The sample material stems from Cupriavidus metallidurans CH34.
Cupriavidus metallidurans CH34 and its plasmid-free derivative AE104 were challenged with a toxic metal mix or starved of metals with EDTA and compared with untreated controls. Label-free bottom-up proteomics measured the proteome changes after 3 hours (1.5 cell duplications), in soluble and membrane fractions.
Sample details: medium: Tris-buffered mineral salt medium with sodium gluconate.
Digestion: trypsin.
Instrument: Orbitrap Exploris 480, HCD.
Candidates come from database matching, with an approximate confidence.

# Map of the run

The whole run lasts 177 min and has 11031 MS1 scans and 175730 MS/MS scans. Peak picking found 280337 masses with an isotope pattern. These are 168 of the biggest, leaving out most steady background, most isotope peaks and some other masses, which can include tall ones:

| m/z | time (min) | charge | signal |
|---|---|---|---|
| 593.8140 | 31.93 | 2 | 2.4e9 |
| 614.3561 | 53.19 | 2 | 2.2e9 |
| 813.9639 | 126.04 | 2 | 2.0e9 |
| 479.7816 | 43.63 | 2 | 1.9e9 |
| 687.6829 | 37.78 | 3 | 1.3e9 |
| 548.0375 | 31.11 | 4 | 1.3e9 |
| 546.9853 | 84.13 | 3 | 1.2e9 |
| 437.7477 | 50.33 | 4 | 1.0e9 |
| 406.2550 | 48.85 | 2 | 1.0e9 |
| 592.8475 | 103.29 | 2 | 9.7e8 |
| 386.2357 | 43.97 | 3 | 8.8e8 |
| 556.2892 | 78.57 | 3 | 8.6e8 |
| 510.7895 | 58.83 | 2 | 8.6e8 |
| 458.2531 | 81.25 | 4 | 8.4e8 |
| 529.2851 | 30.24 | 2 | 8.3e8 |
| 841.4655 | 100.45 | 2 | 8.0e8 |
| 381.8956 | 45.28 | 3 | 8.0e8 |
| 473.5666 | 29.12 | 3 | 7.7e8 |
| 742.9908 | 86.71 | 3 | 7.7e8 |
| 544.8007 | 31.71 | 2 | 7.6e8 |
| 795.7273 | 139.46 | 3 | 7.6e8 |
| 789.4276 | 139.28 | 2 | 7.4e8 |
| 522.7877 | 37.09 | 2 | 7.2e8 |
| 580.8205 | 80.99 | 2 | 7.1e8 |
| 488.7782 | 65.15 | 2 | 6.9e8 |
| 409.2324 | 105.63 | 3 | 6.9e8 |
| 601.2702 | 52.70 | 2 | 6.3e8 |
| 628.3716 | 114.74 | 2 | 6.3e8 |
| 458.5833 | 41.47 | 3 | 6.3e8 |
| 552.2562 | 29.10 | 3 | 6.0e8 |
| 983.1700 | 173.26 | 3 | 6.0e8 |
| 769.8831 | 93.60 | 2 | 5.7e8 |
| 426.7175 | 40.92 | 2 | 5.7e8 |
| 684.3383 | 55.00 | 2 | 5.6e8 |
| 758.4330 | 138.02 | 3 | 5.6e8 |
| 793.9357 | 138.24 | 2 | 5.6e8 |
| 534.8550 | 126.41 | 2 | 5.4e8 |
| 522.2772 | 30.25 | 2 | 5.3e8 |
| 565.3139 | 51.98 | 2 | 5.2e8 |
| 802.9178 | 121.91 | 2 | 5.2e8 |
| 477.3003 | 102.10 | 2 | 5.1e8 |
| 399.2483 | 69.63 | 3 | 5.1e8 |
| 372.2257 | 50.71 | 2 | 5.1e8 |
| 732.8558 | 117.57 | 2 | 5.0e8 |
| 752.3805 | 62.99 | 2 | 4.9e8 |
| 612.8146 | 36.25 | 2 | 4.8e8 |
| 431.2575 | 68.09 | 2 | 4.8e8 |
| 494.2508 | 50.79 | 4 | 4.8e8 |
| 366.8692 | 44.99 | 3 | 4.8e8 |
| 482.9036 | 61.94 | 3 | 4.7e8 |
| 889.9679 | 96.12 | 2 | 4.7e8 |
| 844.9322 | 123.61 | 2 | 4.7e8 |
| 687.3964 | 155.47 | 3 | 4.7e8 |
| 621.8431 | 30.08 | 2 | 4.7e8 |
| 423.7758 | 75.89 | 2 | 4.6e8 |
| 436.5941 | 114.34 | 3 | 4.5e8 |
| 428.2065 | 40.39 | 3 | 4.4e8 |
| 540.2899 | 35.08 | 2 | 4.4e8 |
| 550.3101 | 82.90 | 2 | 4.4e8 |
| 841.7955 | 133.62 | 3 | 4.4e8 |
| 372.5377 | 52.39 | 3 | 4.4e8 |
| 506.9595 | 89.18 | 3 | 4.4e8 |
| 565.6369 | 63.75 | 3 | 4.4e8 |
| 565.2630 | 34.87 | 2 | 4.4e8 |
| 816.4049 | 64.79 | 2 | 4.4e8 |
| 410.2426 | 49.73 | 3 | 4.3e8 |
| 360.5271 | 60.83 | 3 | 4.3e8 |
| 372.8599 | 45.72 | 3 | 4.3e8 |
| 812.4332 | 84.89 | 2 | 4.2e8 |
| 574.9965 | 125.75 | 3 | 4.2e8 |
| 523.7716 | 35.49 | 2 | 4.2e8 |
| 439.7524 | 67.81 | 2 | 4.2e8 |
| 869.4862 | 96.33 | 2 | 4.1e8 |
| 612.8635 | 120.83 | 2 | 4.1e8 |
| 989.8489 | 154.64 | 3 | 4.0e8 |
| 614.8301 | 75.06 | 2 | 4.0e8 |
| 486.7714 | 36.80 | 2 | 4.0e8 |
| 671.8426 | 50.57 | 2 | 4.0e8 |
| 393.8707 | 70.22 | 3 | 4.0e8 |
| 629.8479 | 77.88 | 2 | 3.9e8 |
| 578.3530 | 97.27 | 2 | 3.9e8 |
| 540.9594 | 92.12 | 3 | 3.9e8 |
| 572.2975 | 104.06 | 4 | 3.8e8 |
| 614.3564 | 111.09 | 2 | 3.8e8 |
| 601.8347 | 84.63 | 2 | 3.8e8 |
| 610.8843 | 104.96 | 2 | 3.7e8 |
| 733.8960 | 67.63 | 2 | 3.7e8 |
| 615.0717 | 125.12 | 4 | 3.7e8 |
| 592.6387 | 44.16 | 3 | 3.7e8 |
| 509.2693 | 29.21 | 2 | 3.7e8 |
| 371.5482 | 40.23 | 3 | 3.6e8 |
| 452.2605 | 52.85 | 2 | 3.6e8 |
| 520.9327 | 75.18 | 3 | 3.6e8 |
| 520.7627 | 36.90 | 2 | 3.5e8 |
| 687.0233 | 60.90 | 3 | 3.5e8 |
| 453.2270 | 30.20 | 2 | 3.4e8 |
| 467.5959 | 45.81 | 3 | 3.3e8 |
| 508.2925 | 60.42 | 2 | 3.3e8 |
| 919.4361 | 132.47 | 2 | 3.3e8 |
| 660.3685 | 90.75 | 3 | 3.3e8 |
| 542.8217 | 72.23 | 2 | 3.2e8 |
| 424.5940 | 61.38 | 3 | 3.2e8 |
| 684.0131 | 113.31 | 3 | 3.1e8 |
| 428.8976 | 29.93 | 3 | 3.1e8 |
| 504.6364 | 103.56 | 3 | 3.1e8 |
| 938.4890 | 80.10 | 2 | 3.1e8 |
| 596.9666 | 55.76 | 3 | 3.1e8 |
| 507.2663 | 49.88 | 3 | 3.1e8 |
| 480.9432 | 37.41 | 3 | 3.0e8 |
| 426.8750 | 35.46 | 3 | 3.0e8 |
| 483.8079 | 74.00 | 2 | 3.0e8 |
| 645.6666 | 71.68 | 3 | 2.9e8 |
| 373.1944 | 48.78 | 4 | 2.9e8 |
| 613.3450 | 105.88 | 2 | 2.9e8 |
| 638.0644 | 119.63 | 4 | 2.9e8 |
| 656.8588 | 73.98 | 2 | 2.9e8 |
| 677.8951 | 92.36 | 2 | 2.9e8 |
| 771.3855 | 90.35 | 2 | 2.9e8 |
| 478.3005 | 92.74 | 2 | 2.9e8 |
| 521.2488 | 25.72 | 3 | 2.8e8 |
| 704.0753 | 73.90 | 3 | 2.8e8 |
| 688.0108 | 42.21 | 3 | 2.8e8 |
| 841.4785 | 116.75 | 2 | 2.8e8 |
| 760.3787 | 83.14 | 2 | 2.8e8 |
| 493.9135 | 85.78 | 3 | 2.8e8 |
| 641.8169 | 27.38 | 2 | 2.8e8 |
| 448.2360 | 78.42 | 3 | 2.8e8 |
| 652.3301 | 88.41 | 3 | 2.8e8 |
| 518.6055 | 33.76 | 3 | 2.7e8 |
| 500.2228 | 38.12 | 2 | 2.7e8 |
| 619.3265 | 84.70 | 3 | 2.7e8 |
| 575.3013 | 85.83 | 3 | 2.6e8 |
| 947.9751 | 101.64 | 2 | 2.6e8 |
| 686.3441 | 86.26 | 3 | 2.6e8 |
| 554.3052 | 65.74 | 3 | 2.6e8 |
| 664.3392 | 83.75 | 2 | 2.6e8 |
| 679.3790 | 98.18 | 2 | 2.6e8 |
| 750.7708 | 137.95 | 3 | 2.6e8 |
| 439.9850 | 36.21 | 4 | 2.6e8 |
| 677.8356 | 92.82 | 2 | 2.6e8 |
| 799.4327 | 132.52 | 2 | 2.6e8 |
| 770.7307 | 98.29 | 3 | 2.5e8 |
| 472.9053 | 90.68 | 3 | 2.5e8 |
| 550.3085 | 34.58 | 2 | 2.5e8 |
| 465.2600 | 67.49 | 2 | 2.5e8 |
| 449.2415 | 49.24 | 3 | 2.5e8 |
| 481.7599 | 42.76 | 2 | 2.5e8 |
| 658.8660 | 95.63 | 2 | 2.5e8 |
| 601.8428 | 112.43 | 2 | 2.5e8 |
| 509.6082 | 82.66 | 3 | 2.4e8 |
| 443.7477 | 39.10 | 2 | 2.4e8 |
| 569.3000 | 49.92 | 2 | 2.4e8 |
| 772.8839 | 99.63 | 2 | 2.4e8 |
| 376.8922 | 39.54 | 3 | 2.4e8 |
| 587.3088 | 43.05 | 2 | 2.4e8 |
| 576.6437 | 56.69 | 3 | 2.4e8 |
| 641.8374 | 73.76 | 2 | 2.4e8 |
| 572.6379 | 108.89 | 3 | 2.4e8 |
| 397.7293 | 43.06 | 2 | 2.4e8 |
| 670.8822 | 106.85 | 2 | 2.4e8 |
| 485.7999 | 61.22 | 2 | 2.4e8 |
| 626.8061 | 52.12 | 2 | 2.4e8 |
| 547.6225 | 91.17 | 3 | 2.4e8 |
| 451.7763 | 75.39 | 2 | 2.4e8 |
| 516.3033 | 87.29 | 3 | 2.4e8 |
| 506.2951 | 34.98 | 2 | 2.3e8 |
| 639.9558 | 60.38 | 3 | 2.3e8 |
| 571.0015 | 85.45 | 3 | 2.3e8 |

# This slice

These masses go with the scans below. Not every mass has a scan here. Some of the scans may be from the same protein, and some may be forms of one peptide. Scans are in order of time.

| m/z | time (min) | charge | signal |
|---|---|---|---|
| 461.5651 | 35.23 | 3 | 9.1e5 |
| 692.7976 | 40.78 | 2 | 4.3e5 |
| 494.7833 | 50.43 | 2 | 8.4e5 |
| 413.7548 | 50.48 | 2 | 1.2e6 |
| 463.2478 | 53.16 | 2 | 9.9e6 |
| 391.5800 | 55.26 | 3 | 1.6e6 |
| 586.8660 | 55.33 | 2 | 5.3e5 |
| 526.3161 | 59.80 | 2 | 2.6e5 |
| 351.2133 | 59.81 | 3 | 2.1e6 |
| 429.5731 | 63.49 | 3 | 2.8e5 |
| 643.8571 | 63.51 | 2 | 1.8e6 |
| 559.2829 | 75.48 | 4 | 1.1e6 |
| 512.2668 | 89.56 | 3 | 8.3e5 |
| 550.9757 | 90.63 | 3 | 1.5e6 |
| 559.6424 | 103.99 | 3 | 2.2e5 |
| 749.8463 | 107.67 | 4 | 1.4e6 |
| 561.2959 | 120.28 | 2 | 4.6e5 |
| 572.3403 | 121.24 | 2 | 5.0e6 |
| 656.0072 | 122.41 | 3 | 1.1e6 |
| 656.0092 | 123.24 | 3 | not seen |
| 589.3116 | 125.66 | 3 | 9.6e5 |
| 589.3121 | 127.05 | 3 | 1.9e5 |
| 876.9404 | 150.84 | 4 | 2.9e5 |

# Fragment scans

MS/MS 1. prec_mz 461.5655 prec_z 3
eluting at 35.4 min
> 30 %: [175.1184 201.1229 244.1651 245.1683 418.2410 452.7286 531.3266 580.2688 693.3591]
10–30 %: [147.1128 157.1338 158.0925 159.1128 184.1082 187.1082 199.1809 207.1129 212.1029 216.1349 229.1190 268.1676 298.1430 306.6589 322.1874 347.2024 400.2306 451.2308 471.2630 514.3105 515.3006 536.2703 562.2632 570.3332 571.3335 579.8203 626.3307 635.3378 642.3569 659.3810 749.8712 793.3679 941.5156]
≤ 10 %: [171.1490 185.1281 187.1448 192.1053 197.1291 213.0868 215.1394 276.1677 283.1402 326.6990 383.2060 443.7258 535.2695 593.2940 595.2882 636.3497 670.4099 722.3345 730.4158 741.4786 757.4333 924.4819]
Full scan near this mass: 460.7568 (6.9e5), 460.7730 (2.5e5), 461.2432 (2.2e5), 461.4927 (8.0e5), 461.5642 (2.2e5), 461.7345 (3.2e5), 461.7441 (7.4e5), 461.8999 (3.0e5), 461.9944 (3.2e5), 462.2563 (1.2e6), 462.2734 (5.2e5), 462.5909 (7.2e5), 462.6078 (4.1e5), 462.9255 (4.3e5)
Sequence: YAIELAEGHSHR
Conf.: 65%
Not ruled out: something unlisted (confidence 35%)
Peak identities:
* 158.09 = y1-17
* 175.12 = y1
* 207.11 = a2
* 536.27 = y4
* 593.29 = y5
* 722.33 = y6
* 793.37 = y7

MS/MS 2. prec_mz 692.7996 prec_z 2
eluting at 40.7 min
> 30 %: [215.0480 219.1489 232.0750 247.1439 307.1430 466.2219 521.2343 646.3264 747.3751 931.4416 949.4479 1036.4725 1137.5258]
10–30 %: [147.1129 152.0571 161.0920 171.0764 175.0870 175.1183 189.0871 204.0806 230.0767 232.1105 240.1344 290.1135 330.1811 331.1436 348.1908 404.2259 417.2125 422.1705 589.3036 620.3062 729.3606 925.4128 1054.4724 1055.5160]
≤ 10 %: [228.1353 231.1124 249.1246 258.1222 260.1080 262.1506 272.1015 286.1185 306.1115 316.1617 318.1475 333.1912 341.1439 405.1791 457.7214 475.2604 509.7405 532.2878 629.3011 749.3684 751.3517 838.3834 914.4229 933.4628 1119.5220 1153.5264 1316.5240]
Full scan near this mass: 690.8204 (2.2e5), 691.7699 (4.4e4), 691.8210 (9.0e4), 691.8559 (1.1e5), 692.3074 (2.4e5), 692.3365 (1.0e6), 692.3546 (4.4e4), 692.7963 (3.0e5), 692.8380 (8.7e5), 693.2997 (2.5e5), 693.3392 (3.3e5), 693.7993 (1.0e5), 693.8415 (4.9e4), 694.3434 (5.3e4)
Sequence: unidentified

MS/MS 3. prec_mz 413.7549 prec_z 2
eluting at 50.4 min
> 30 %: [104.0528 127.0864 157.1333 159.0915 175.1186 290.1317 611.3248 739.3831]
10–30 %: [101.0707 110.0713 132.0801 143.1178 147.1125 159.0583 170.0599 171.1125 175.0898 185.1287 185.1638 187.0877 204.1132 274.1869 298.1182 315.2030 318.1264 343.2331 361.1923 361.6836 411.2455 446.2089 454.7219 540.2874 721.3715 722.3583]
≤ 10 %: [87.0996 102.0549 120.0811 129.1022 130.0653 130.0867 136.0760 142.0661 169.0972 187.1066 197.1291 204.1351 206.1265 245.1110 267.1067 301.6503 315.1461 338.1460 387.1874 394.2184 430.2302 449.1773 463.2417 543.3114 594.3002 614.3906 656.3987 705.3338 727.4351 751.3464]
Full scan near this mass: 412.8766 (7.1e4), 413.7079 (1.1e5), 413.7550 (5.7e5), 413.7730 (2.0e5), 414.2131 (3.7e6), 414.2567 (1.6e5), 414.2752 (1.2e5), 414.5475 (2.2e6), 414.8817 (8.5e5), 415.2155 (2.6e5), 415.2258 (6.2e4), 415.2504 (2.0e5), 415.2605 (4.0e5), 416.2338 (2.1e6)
Sequence: VALLDPAK
Conf.: 90%
Peak identities:
* 129.10 = y1-18
* 130.09 = y1-17
* 143.12 = a2
* 147.11 = y1
* 171.11 = b2
* 315.20 = y3
* 430.23 = y4
* 543.31 = y5
* 656.40 = y6
* 727.44 = y7

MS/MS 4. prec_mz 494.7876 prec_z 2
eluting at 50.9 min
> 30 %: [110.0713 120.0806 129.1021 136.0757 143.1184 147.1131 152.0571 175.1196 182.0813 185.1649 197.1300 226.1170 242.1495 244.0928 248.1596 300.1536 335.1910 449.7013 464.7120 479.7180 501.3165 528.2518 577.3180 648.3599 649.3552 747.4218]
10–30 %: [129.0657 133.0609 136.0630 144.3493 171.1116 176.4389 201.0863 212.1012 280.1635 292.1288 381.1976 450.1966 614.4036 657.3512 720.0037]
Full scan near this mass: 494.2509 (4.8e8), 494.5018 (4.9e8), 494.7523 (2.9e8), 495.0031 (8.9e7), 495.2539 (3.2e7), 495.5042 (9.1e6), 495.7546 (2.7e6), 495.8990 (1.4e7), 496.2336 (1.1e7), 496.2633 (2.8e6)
Sequence: GAIVAELSTK
Conf.: 99%
Peak identities:
* 129.07 = b2
* 129.10 = y1-18
* 147.11 = y1
* 242.15 = b3
* 248.16 = y2
* 300.15 = VAE internal
* 335.19 = y3
* 577.32 = y5
* 648.36 = y6
* 747.42 = y7

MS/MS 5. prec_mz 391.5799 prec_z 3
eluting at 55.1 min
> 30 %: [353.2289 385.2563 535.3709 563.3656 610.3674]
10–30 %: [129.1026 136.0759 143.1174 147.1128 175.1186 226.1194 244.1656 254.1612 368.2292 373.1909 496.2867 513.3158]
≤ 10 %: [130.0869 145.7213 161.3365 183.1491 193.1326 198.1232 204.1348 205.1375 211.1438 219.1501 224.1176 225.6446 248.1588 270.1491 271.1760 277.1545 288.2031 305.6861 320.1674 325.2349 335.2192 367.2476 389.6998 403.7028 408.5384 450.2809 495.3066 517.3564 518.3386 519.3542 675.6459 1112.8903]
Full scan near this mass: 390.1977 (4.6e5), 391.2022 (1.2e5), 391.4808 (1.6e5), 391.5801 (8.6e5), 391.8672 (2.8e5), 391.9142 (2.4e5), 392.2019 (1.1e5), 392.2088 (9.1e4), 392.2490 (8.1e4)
Sequence: RPVPLPQPLR
Conf.: 99%
Peak identities:
* 175.12 = y1
* 183.15 = PL-28 internal
* 193.13 = y3^2+
* 198.12 = PQ-28 internal
* 211.14 = PL internal
* 225.64 = b4^2+
* 226.12 = PQ internal
* 254.16 = b2
* 271.18 = y2-17
* 288.20 = y2
* 305.69 = y5^2+
* 325.23 = a3
* 335.22 = b3-18
* 353.23 = b3
* 367.25 = y3-18
* 368.23 = y3-17
* 385.26 = y3
* 450.28 = b4
* 495.31 = y4-18
* 496.29 = y4-17
* 513.32 = y4
* 535.37 = a5
* 563.37 = b5
* 610.37 = y5

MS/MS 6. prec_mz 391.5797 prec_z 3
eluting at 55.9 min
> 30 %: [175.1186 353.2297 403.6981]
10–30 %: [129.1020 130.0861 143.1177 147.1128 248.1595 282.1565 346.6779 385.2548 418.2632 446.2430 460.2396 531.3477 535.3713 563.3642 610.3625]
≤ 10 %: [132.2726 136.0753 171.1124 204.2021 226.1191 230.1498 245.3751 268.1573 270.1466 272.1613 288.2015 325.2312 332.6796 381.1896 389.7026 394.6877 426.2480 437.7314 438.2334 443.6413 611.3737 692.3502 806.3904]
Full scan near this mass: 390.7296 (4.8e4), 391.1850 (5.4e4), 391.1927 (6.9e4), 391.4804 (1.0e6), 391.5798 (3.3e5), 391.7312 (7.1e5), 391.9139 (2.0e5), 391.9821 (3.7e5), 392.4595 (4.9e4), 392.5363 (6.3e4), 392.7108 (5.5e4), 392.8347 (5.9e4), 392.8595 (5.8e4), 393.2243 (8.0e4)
The same precursor as scan 5. Recurring here: that scan's b3, b5, y1, y2, y3 and y5.
Sequence: RPVPLPQPLR
Conf.: 98%
Peak identities:
* 175.12 = y1
* 288.20 = y2
* 325.23 = a3
* 353.23 = b3
* 385.25 = y3
* 535.37 = a5
* 563.36 = b5
* 610.36 = y5
Likely co-fragmented peptide: RPATHENLLLGITK (4+), giving y1 147.11, y2 248.16, y4 418.26, b4 426.25, y5 531.35, b6 692.35, b7 806.39

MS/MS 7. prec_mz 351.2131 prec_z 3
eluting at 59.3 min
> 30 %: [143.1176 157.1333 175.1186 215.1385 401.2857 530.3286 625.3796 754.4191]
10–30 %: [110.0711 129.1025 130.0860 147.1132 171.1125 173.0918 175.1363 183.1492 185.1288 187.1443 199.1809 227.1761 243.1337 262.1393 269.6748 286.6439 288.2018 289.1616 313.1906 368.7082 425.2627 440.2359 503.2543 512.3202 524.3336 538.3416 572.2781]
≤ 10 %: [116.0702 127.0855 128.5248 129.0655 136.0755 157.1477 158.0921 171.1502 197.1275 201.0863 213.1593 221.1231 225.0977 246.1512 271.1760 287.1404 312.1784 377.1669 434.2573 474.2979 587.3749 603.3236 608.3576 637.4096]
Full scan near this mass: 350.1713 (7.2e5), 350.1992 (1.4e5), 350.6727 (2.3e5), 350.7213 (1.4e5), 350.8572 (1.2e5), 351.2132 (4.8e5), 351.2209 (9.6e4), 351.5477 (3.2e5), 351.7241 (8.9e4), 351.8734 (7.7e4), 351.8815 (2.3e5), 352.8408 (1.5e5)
Sequence: ALLESHLLR
Conf.: 99%
Peak identities:
* 110.07 = imm(H)
* 157.13 = a2
* 158.09 = y1-17
* 175.12 = y1
* 185.13 = b2
* 199.18 = LL-28 internal
* 215.14 = LE-28 internal
* 225.10 = SH internal
* 227.18 = LL internal
* 243.13 = LE internal
* 269.67 = y4^2+
* 271.18 = y2-17
* 288.20 = y2
* 313.19 = y5^2+
* 368.71 = y6-18^2+
* 401.29 = y3
* 434.26 = y7^2+
* 538.34 = y4
* 608.36 = y5-17
* 625.38 = y5
* 754.42 = y6

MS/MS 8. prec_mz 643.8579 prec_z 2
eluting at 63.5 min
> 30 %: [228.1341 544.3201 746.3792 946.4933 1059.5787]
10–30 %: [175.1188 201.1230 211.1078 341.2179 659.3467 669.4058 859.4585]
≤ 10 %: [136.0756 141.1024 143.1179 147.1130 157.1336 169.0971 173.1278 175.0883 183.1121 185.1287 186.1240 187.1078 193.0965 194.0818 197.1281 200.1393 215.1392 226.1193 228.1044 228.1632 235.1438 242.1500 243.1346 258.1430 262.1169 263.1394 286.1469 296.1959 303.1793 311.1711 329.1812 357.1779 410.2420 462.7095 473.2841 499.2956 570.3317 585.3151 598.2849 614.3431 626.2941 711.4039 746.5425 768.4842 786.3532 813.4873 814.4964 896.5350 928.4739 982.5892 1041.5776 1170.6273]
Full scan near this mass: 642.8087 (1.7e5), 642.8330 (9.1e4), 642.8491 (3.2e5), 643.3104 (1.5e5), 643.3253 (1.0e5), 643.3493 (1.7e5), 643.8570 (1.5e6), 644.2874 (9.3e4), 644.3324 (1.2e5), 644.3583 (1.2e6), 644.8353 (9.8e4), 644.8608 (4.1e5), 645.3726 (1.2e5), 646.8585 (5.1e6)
Sequence: VQLSISDAAVQR
Conf.: 99%
Peak identities:
* 173.13 = LS-28 internal
* 175.12 = y1
* 183.11 = LS-18 internal
* 200.14 = a2
* 201.12 = LS internal
* 211.11 = b2-17
* 228.13 = b2
* 242.15 = QL internal
* 303.18 = y2
* 311.17 = QLS-18 internal
* 329.18 = QLS internal
* 341.22 = b3
* 357.18 = DAAV internal
* 410.24 = b4-18
* 473.28 = y4
* 544.32 = y5
* 585.32 = y11-18^2+
* 659.35 = y6
* 746.38 = y7
* 859.46 = y8
* 946.49 = y9
* 1041.58 = y10-18
* 1059.58 = y10
Likely co-fragmented peptide: FNEQVVAPLNR (2+), giving b2 262.12, y4 499.30, y5 570.33, y6 669.41, y8 896.54

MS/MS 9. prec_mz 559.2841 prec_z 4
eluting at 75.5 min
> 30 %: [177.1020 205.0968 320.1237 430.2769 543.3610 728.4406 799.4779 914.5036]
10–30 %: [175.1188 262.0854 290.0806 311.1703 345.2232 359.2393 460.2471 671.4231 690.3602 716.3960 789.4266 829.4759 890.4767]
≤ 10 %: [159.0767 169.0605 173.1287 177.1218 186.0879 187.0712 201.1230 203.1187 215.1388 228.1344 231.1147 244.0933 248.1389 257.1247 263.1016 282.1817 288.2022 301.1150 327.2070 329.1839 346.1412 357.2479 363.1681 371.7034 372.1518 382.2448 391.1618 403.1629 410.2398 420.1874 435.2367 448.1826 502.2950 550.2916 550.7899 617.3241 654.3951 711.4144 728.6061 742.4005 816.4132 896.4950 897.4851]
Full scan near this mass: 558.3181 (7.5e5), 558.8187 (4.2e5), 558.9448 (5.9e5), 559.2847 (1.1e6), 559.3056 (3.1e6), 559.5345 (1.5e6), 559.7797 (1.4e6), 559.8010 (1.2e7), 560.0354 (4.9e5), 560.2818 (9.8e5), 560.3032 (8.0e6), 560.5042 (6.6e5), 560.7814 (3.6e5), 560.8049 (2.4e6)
Sequence: none found
Some peaks fit a peptide that may have been co-isolated: C(cam)EIVDVLDR (2+), giving y1 175.12, b2 290.08, b3 403.16, y4 502.30, y5 617.32, y6 716.40, y7 829.48

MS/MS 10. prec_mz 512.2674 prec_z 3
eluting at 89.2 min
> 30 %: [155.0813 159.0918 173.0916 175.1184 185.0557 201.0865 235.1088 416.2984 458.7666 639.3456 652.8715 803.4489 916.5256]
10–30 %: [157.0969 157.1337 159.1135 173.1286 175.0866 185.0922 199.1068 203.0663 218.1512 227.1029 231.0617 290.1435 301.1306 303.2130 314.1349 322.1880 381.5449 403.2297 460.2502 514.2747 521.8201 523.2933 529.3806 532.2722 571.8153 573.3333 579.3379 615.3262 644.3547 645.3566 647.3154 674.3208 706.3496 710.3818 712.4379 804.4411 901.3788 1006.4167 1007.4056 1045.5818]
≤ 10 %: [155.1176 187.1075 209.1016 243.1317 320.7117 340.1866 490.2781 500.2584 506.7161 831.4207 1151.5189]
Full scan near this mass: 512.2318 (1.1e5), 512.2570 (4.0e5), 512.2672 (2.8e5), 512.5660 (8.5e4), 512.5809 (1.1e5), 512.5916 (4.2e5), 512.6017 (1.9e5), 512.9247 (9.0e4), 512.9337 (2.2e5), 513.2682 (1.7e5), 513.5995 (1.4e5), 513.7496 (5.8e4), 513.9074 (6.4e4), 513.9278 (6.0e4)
Sequence: DDFDRLDEILKR
Conf.: 99%
Peak identities:
* 175.12 = y1
* 203.07 = a2
* 231.06 = b2
* 303.21 = y2
* 320.71 = y5-18^2+
* 416.30 = y3
* 521.82 = y8^2+
* 529.38 = y4
* 579.34 = y9^2+
* 644.35 = y10-17^2+
* 652.87 = y10^2+
* 710.38 = y11^2+
* 1006.42 = b8
Likely co-fragmented peptide: HALPASEWLEIDR (3+), giving b2 209.10, y2 290.14, b3 322.19, y3 403.23, b5 490.28, y4 532.27, y5 645.36, b7 706.35

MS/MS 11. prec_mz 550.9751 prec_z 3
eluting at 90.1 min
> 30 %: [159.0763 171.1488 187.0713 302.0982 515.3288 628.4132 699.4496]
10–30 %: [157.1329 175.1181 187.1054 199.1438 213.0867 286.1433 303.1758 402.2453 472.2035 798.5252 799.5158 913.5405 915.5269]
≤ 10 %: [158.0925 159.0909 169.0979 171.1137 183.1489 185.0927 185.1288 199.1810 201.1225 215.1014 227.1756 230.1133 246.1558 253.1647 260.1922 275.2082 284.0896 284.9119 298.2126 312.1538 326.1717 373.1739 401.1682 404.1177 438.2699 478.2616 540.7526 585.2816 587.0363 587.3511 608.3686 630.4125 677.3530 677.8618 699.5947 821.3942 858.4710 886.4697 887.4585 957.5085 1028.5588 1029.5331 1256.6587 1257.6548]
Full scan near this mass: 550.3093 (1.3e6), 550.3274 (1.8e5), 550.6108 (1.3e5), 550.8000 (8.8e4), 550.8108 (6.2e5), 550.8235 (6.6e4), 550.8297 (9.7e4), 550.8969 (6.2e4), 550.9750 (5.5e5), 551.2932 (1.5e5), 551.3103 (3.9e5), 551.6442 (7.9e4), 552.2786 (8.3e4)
Sequence: VVVPDIAAYDAVYKK
Conf.: 90%
Peak identities:
* 171.15 = a2
* 199.14 = b2
* 275.21 = y2
* 298.21 = b3
* 438.27 = y3
* 608.37 = y5
* 677.35 = y12^2+
* 886.47 = y7
* 957.51 = y8
* 1028.56 = y9
* 1256.66 = y11

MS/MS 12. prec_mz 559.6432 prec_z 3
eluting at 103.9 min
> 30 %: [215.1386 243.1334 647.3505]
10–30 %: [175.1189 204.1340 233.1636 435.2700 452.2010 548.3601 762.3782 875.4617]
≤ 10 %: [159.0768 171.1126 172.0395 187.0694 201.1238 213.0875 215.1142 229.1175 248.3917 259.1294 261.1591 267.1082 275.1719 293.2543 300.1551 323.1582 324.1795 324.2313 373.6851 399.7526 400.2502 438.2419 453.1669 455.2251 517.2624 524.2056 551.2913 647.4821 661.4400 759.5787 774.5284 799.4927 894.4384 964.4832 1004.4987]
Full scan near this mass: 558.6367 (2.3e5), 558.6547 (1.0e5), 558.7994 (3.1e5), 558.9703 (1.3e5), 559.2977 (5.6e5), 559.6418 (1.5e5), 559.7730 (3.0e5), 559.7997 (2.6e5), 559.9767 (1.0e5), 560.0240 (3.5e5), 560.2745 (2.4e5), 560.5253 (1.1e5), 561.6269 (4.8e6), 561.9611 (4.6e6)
Sequence: HIEHAGEELILFLR
Conf.: 99%
Peak identities:
* 175.12 = y1
* 259.13 = b4^2+
* 323.16 = b6^2+
* 435.27 = y3
* 452.20 = b8^2+
* 548.36 = y4
* 661.44 = y5
* 774.53 = y6
Likely co-fragmented peptide: LEIDPDFLR (2+), giving b2 243.13, y5 647.35, y6 762.38, y7 875.46, y8 1004.50

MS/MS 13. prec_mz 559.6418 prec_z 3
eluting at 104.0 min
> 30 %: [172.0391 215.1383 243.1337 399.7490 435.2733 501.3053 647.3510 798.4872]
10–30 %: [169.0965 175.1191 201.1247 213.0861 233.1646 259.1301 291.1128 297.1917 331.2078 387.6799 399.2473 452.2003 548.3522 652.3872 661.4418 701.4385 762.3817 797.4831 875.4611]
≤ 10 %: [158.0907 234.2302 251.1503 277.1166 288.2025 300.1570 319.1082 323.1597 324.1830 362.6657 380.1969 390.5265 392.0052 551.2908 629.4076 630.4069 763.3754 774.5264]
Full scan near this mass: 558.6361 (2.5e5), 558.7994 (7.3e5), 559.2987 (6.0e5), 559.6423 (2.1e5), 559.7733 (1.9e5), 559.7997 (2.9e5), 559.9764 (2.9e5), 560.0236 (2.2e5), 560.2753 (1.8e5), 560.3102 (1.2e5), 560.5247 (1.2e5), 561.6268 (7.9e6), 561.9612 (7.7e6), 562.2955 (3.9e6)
Same precursor as scan 12 and at about the same time. Recurring here: scan 12's b4^2+, b6^2+, b8^2+, y1, y3, y4, y5 and y6.
Sequence: HIEHAGEELILFLR
Conf.: 99%
Peak identities:
* 158.09 = y1-17
* 175.12 = y1
* 251.15 = b2
* 259.13 = b4^2+
* 288.20 = y2
* 323.16 = b6^2+
* 380.20 = b3
* 387.68 = b7^2+
* 435.27 = y3
* 452.20 = b8^2+
* 548.35 = y4
* 661.44 = y5
* 774.53 = y6

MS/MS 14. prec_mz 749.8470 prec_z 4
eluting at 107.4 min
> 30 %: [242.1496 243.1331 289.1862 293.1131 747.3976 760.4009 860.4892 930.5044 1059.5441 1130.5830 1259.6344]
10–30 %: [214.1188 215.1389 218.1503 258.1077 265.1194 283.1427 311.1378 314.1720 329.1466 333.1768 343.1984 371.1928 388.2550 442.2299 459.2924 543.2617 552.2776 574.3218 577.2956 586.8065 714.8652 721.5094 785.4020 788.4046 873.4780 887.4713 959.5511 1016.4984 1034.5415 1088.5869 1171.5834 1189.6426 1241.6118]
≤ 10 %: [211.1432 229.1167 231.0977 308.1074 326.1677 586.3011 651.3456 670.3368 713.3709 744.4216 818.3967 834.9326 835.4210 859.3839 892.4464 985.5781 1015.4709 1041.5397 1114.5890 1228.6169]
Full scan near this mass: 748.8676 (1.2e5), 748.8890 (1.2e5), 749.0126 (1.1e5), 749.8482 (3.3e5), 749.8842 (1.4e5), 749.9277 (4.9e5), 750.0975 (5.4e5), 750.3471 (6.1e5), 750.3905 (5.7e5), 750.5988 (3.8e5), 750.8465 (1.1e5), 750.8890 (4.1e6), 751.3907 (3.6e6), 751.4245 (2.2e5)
Sequence: YEVGLFC(cam)NDDDVAAAQGHFVHVYVDR
Conf.: 90%
Peak identities:
* 265.12 = a2
* 293.11 = b2
* 552.28 = y4
* 577.30 = y9-18^2+
* 586.30 = y9^2+
* 586.81 = y9^2+ M+1
* 651.35 = y5
* 670.34 = y11-17^2+
* 785.40 = y14^2+
* 788.40 = y6
* 834.93 = y15^2+
* 887.47 = y7
* 892.45 = y16^2+
* 1034.54 = y8
* 1228.62 = y10

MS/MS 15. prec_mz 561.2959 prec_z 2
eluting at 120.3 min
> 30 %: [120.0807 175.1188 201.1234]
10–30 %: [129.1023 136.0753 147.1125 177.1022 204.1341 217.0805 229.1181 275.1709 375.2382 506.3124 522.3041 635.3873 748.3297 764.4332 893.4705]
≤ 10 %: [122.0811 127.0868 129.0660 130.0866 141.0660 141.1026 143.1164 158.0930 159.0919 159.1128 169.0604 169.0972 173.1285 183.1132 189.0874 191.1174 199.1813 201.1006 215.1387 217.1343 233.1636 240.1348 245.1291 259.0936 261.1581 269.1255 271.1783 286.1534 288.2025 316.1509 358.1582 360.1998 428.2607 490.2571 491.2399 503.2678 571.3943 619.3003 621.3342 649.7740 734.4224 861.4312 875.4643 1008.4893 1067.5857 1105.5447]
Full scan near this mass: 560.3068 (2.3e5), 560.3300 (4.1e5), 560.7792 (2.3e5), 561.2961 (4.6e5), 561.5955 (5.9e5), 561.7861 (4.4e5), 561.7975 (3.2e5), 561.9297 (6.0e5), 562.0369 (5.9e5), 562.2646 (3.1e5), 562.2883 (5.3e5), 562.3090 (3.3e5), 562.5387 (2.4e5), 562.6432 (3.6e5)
Sequence: DIEELFSLR
Conf.: 99%
Peak identities:
* 120.08 = imm(F)
* 158.09 = y1-17
* 175.12 = y1
* 201.12 = a2
* 229.12 = b2
* 233.16 = LF-28 internal
* 259.09 = EE internal
* 261.16 = LF internal
* 271.18 = y2-17
* 288.20 = y2
* 358.16 = b3
* 375.24 = y3
* 522.30 = y4
* 635.39 = y5
* 764.43 = y6
* 875.46 = y7-18
* 893.47 = y7
Likely co-fragmented peptide: SEVMMPFLEQMGQR (3+), giving b2 217.08, b3 316.15, y3 360.20, y4 491.24, y5 619.30, y8 1008.49, y9 1105.54

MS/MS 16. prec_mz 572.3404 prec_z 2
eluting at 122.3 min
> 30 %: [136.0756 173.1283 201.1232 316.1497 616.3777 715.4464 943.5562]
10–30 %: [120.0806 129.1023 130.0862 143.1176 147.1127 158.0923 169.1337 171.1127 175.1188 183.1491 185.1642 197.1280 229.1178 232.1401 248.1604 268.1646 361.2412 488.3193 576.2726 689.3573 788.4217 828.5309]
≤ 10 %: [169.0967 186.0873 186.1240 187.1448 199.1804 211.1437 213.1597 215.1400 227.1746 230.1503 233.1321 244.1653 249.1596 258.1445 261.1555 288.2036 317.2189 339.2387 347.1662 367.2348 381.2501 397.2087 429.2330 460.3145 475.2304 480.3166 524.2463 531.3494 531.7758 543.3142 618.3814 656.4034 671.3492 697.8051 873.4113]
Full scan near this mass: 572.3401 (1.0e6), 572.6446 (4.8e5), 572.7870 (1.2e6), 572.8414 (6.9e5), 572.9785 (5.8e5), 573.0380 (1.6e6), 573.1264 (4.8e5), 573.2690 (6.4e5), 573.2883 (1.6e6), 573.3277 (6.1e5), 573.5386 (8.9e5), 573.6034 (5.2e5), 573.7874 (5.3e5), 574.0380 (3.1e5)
Sequence: SLDLVQSLLR
Conf.: 99%
Peak identities:
* 158.09 = y1-17
* 173.13 = a2
* 175.12 = y1
* 185.16 = LV-28 internal
* 199.18 = LL-28 internal
* 201.12 = b2
* 213.16 = LV internal
* 227.17 = LL internal
* 229.12 = LD internal
* 288.20 = y2
* 316.15 = b3
* 429.23 = b4
* 488.32 = y4
* 616.38 = y5
* 715.45 = y6
* 828.53 = y7
* 943.56 = y8

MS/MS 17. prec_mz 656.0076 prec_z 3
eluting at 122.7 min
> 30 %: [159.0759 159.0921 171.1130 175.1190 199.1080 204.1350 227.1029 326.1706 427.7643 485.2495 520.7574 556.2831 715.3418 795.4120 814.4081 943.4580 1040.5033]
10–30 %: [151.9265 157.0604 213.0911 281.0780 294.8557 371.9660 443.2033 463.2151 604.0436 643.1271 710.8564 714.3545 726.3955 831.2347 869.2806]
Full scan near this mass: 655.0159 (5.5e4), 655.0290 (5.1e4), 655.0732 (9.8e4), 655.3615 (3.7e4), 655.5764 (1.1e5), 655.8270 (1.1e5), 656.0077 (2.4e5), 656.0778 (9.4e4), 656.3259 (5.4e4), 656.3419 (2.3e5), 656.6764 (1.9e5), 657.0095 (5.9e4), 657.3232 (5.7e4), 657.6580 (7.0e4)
Sequence: TFHGLVASIPEVTEFYR
Conf.: 99%
Peak identities:
* 159.08 = AS internal
* 171.11 = GL internal
* 175.12 = y1
* 199.11 = PE-28 internal
* 227.10 = PE internal
* 326.17 = PEV internal
* 443.20 = b4
* 485.25 = y3
* 520.76 = y8^2+
* 556.28 = b5
* 715.34 = y5
* 726.40 = b7
* 795.41 = b8-18
* 814.41 = y6
* 943.46 = y7
* 1040.50 = y8

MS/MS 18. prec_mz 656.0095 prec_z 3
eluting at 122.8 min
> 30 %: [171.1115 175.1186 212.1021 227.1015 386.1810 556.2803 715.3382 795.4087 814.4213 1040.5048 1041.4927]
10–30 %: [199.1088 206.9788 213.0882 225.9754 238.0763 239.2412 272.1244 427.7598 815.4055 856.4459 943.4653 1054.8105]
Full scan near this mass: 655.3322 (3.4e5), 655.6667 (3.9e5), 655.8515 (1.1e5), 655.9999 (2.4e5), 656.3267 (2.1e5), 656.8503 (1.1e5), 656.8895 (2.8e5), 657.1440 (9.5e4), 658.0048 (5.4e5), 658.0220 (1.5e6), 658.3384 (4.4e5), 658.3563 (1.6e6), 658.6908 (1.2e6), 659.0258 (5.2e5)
Same precursor as scan 17 and at about the same time. Shared peaks include scan 17's b5, y1, y5 and y8.
Sequence: TFHGLVASIPEVTEFYR
Conf.: 90%
Peak identities:
* 171.11 = GL internal
* 175.12 = y1
* 199.11 = PE-28 internal
* 227.10 = PE internal
* 386.18 = b3
* 556.28 = b5
* 715.34 = y5
* 795.41 = b8-18
* 1040.50 = y8

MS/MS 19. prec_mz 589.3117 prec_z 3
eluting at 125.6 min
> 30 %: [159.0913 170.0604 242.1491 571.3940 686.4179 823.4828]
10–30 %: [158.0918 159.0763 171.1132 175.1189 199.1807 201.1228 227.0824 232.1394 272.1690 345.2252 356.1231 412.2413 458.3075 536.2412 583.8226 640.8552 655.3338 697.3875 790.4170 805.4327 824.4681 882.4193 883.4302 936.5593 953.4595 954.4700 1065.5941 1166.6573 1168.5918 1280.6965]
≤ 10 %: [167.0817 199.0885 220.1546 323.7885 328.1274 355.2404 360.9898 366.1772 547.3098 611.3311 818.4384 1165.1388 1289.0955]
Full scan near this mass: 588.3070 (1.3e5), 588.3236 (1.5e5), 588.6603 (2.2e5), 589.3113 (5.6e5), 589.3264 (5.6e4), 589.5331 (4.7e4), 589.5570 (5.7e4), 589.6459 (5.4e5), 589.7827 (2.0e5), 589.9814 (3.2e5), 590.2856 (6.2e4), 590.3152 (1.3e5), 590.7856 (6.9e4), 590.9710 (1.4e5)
Sequence: WGELNTELHDILLGR
Conf.: 99%
Peak identities:
* 158.09 = y1-17
* 159.09 = imm(W)
* 171.11 = LG internal
* 175.12 = y1
* 232.14 = y2
* 345.23 = y3
* 366.18 = LHD internal
* 412.24 = y7^2+
* 458.31 = y4
* 571.39 = y5
* 583.82 = y10^2+
* 640.86 = y11^2+
* 686.42 = y6
* 697.39 = y12^2+
* 790.42 = y14^2+
* 823.48 = y7
* 936.56 = y8
* 1065.59 = y9
* 1166.66 = y10
* 1280.70 = y11

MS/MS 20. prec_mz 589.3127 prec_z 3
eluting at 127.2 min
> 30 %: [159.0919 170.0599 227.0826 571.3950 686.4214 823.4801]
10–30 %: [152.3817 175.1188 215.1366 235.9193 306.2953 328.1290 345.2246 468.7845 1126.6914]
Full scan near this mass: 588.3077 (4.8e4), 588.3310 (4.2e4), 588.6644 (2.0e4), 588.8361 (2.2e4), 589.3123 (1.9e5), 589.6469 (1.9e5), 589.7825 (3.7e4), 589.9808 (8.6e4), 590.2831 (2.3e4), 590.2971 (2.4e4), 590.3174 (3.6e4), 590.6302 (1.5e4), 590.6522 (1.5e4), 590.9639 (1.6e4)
The same precursor as scan 19, but 2 min later. Recurring here: scan 19's y1, y3, y5, y6 and y7.
Sequence: WGELNTELHDILLGR
Conf.: 90%
Peak identities:
* 159.09 = imm(W)
* 175.12 = y1
* 345.22 = y3
* 468.78 = y8^2+
* 571.40 = y5
* 686.42 = y6
* 823.48 = y7

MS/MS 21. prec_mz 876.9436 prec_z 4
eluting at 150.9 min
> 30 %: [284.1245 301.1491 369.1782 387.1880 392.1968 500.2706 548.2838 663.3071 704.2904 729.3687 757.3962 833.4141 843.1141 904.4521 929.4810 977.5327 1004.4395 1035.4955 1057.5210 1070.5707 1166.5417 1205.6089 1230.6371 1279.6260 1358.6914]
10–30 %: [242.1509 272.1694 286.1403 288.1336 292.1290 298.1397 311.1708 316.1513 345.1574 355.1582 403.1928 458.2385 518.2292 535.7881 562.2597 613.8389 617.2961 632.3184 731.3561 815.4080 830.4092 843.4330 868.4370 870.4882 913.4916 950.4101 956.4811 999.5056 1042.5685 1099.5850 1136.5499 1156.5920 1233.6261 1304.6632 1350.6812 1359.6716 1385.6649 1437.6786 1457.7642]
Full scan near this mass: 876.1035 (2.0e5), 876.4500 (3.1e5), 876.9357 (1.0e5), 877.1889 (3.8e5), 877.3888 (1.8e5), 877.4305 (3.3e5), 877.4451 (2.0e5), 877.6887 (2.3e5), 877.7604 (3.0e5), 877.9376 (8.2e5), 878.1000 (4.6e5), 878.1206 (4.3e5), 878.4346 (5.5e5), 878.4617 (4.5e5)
Sequence: LSEPFLTPITMKPEPDC(cam)RSAYAHFQPITTR via the M+1 peak
Conf.: 60%
Not ruled out: something unlisted (confidence 40%)
Peak identities:
* 500.27 = y8^2+
* 535.79 = y9^2+
* 1070.57 = y9
* 1099.59 = b10
* 1230.64 = b11
* 1233.63 = y10
* 1304.66 = y11

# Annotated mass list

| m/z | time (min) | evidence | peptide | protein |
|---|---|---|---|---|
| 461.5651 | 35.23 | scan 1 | YAIELAEGHSHR (uncertain) | Transcriptional regulator, GntR family (Q1LD17), if the peptide is right |
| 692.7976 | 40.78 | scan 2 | unlabelled | - |
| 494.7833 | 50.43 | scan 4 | GAIVAELSTK | Transcriptional regulator, GntR family (Q1LD17) |
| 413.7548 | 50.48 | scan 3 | VALLDPAK | ybaO |
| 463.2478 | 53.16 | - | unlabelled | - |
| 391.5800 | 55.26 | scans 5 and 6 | RPVPLPQPLR | Thioesterase superfamily (Q1LP38) |
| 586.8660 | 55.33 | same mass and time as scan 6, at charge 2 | RPVPLPQPLR | Thioesterase superfamily (Q1LP38) |
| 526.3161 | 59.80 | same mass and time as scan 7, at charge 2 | ALLESHLLR | Transcriptional regulator, GntR family (Q1LD17) |
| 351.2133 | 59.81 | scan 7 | ALLESHLLR | Transcriptional regulator, GntR family (Q1LD17) |
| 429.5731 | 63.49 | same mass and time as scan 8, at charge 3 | VQLSISDAAVQR | Transcriptional regulator, GntR family (Q1LD17) |
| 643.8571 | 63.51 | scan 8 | VQLSISDAAVQR | Transcriptional regulator, GntR family (Q1LD17) |
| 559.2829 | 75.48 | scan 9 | unlabelled | - |
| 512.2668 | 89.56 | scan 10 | DDFDRLDEILKR | Transcriptional regulator, GntR family (Q1LD17) |
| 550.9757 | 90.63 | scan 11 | VVVPDIAAYDAVYKK | ybaO |
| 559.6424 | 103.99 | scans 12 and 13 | HIEHAGEELILFLR | Transcriptional regulator, GntR family (Q1LD17) |
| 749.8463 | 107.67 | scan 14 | YEVGLFC(cam)NDDDVAAAQGHFVHVYVDR | Thioesterase superfamily (Q1LP38) |
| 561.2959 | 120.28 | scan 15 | DIEELFSLR | Transcriptional regulator, GntR family (Q1LD17) |
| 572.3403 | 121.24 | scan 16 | SLDLVQSLLR | Transcriptional regulator, GntR family (Q1LD17) |
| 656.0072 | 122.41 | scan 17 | TFHGLVASIPEVTEFYR | ybaO |
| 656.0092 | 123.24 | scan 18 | TFHGLVASIPEVTEFYR | ybaO |
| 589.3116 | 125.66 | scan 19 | WGELNTELHDILLGR | Transcriptional regulator, GntR family (Q1LD17) |
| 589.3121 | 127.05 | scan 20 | WGELNTELHDILLGR | Transcriptional regulator, GntR family (Q1LD17) |
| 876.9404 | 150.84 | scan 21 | LSEPFLTPITMKPEPDC(cam)RSAYAHFQPITTR via the M+1 peak (uncertain) | Thioesterase superfamily (Q1LP38), if the peptide is right |

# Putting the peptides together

- Scans 3, 11, 17 and 18: 3 peptides of Transcriptional regulator, AsnC-family (ybaO, Q1LRE5). These scans cover residues 51-58, 81-97 and 108-122 of its 152 residues.
- Scans 4, 7, 8, 10, 12, 13, 15, 16, 19 and 20: 8 peptides of Transcriptional regulator, GntR family (Rmet_5100, Q1LD17). These scans cover residues 73-100, 109-120, 133-147, 153-162, 170-181 and 208-221 of its 226 residues. Scan 1 may belong here too.
- Scans 5, 6 and 14: 2 peptides of Thioesterase superfamily (Rmet_1202, Q1LP38). These scans cover residues 124-149 and 153-162 of its 175 residues. Scan 21 may belong here too.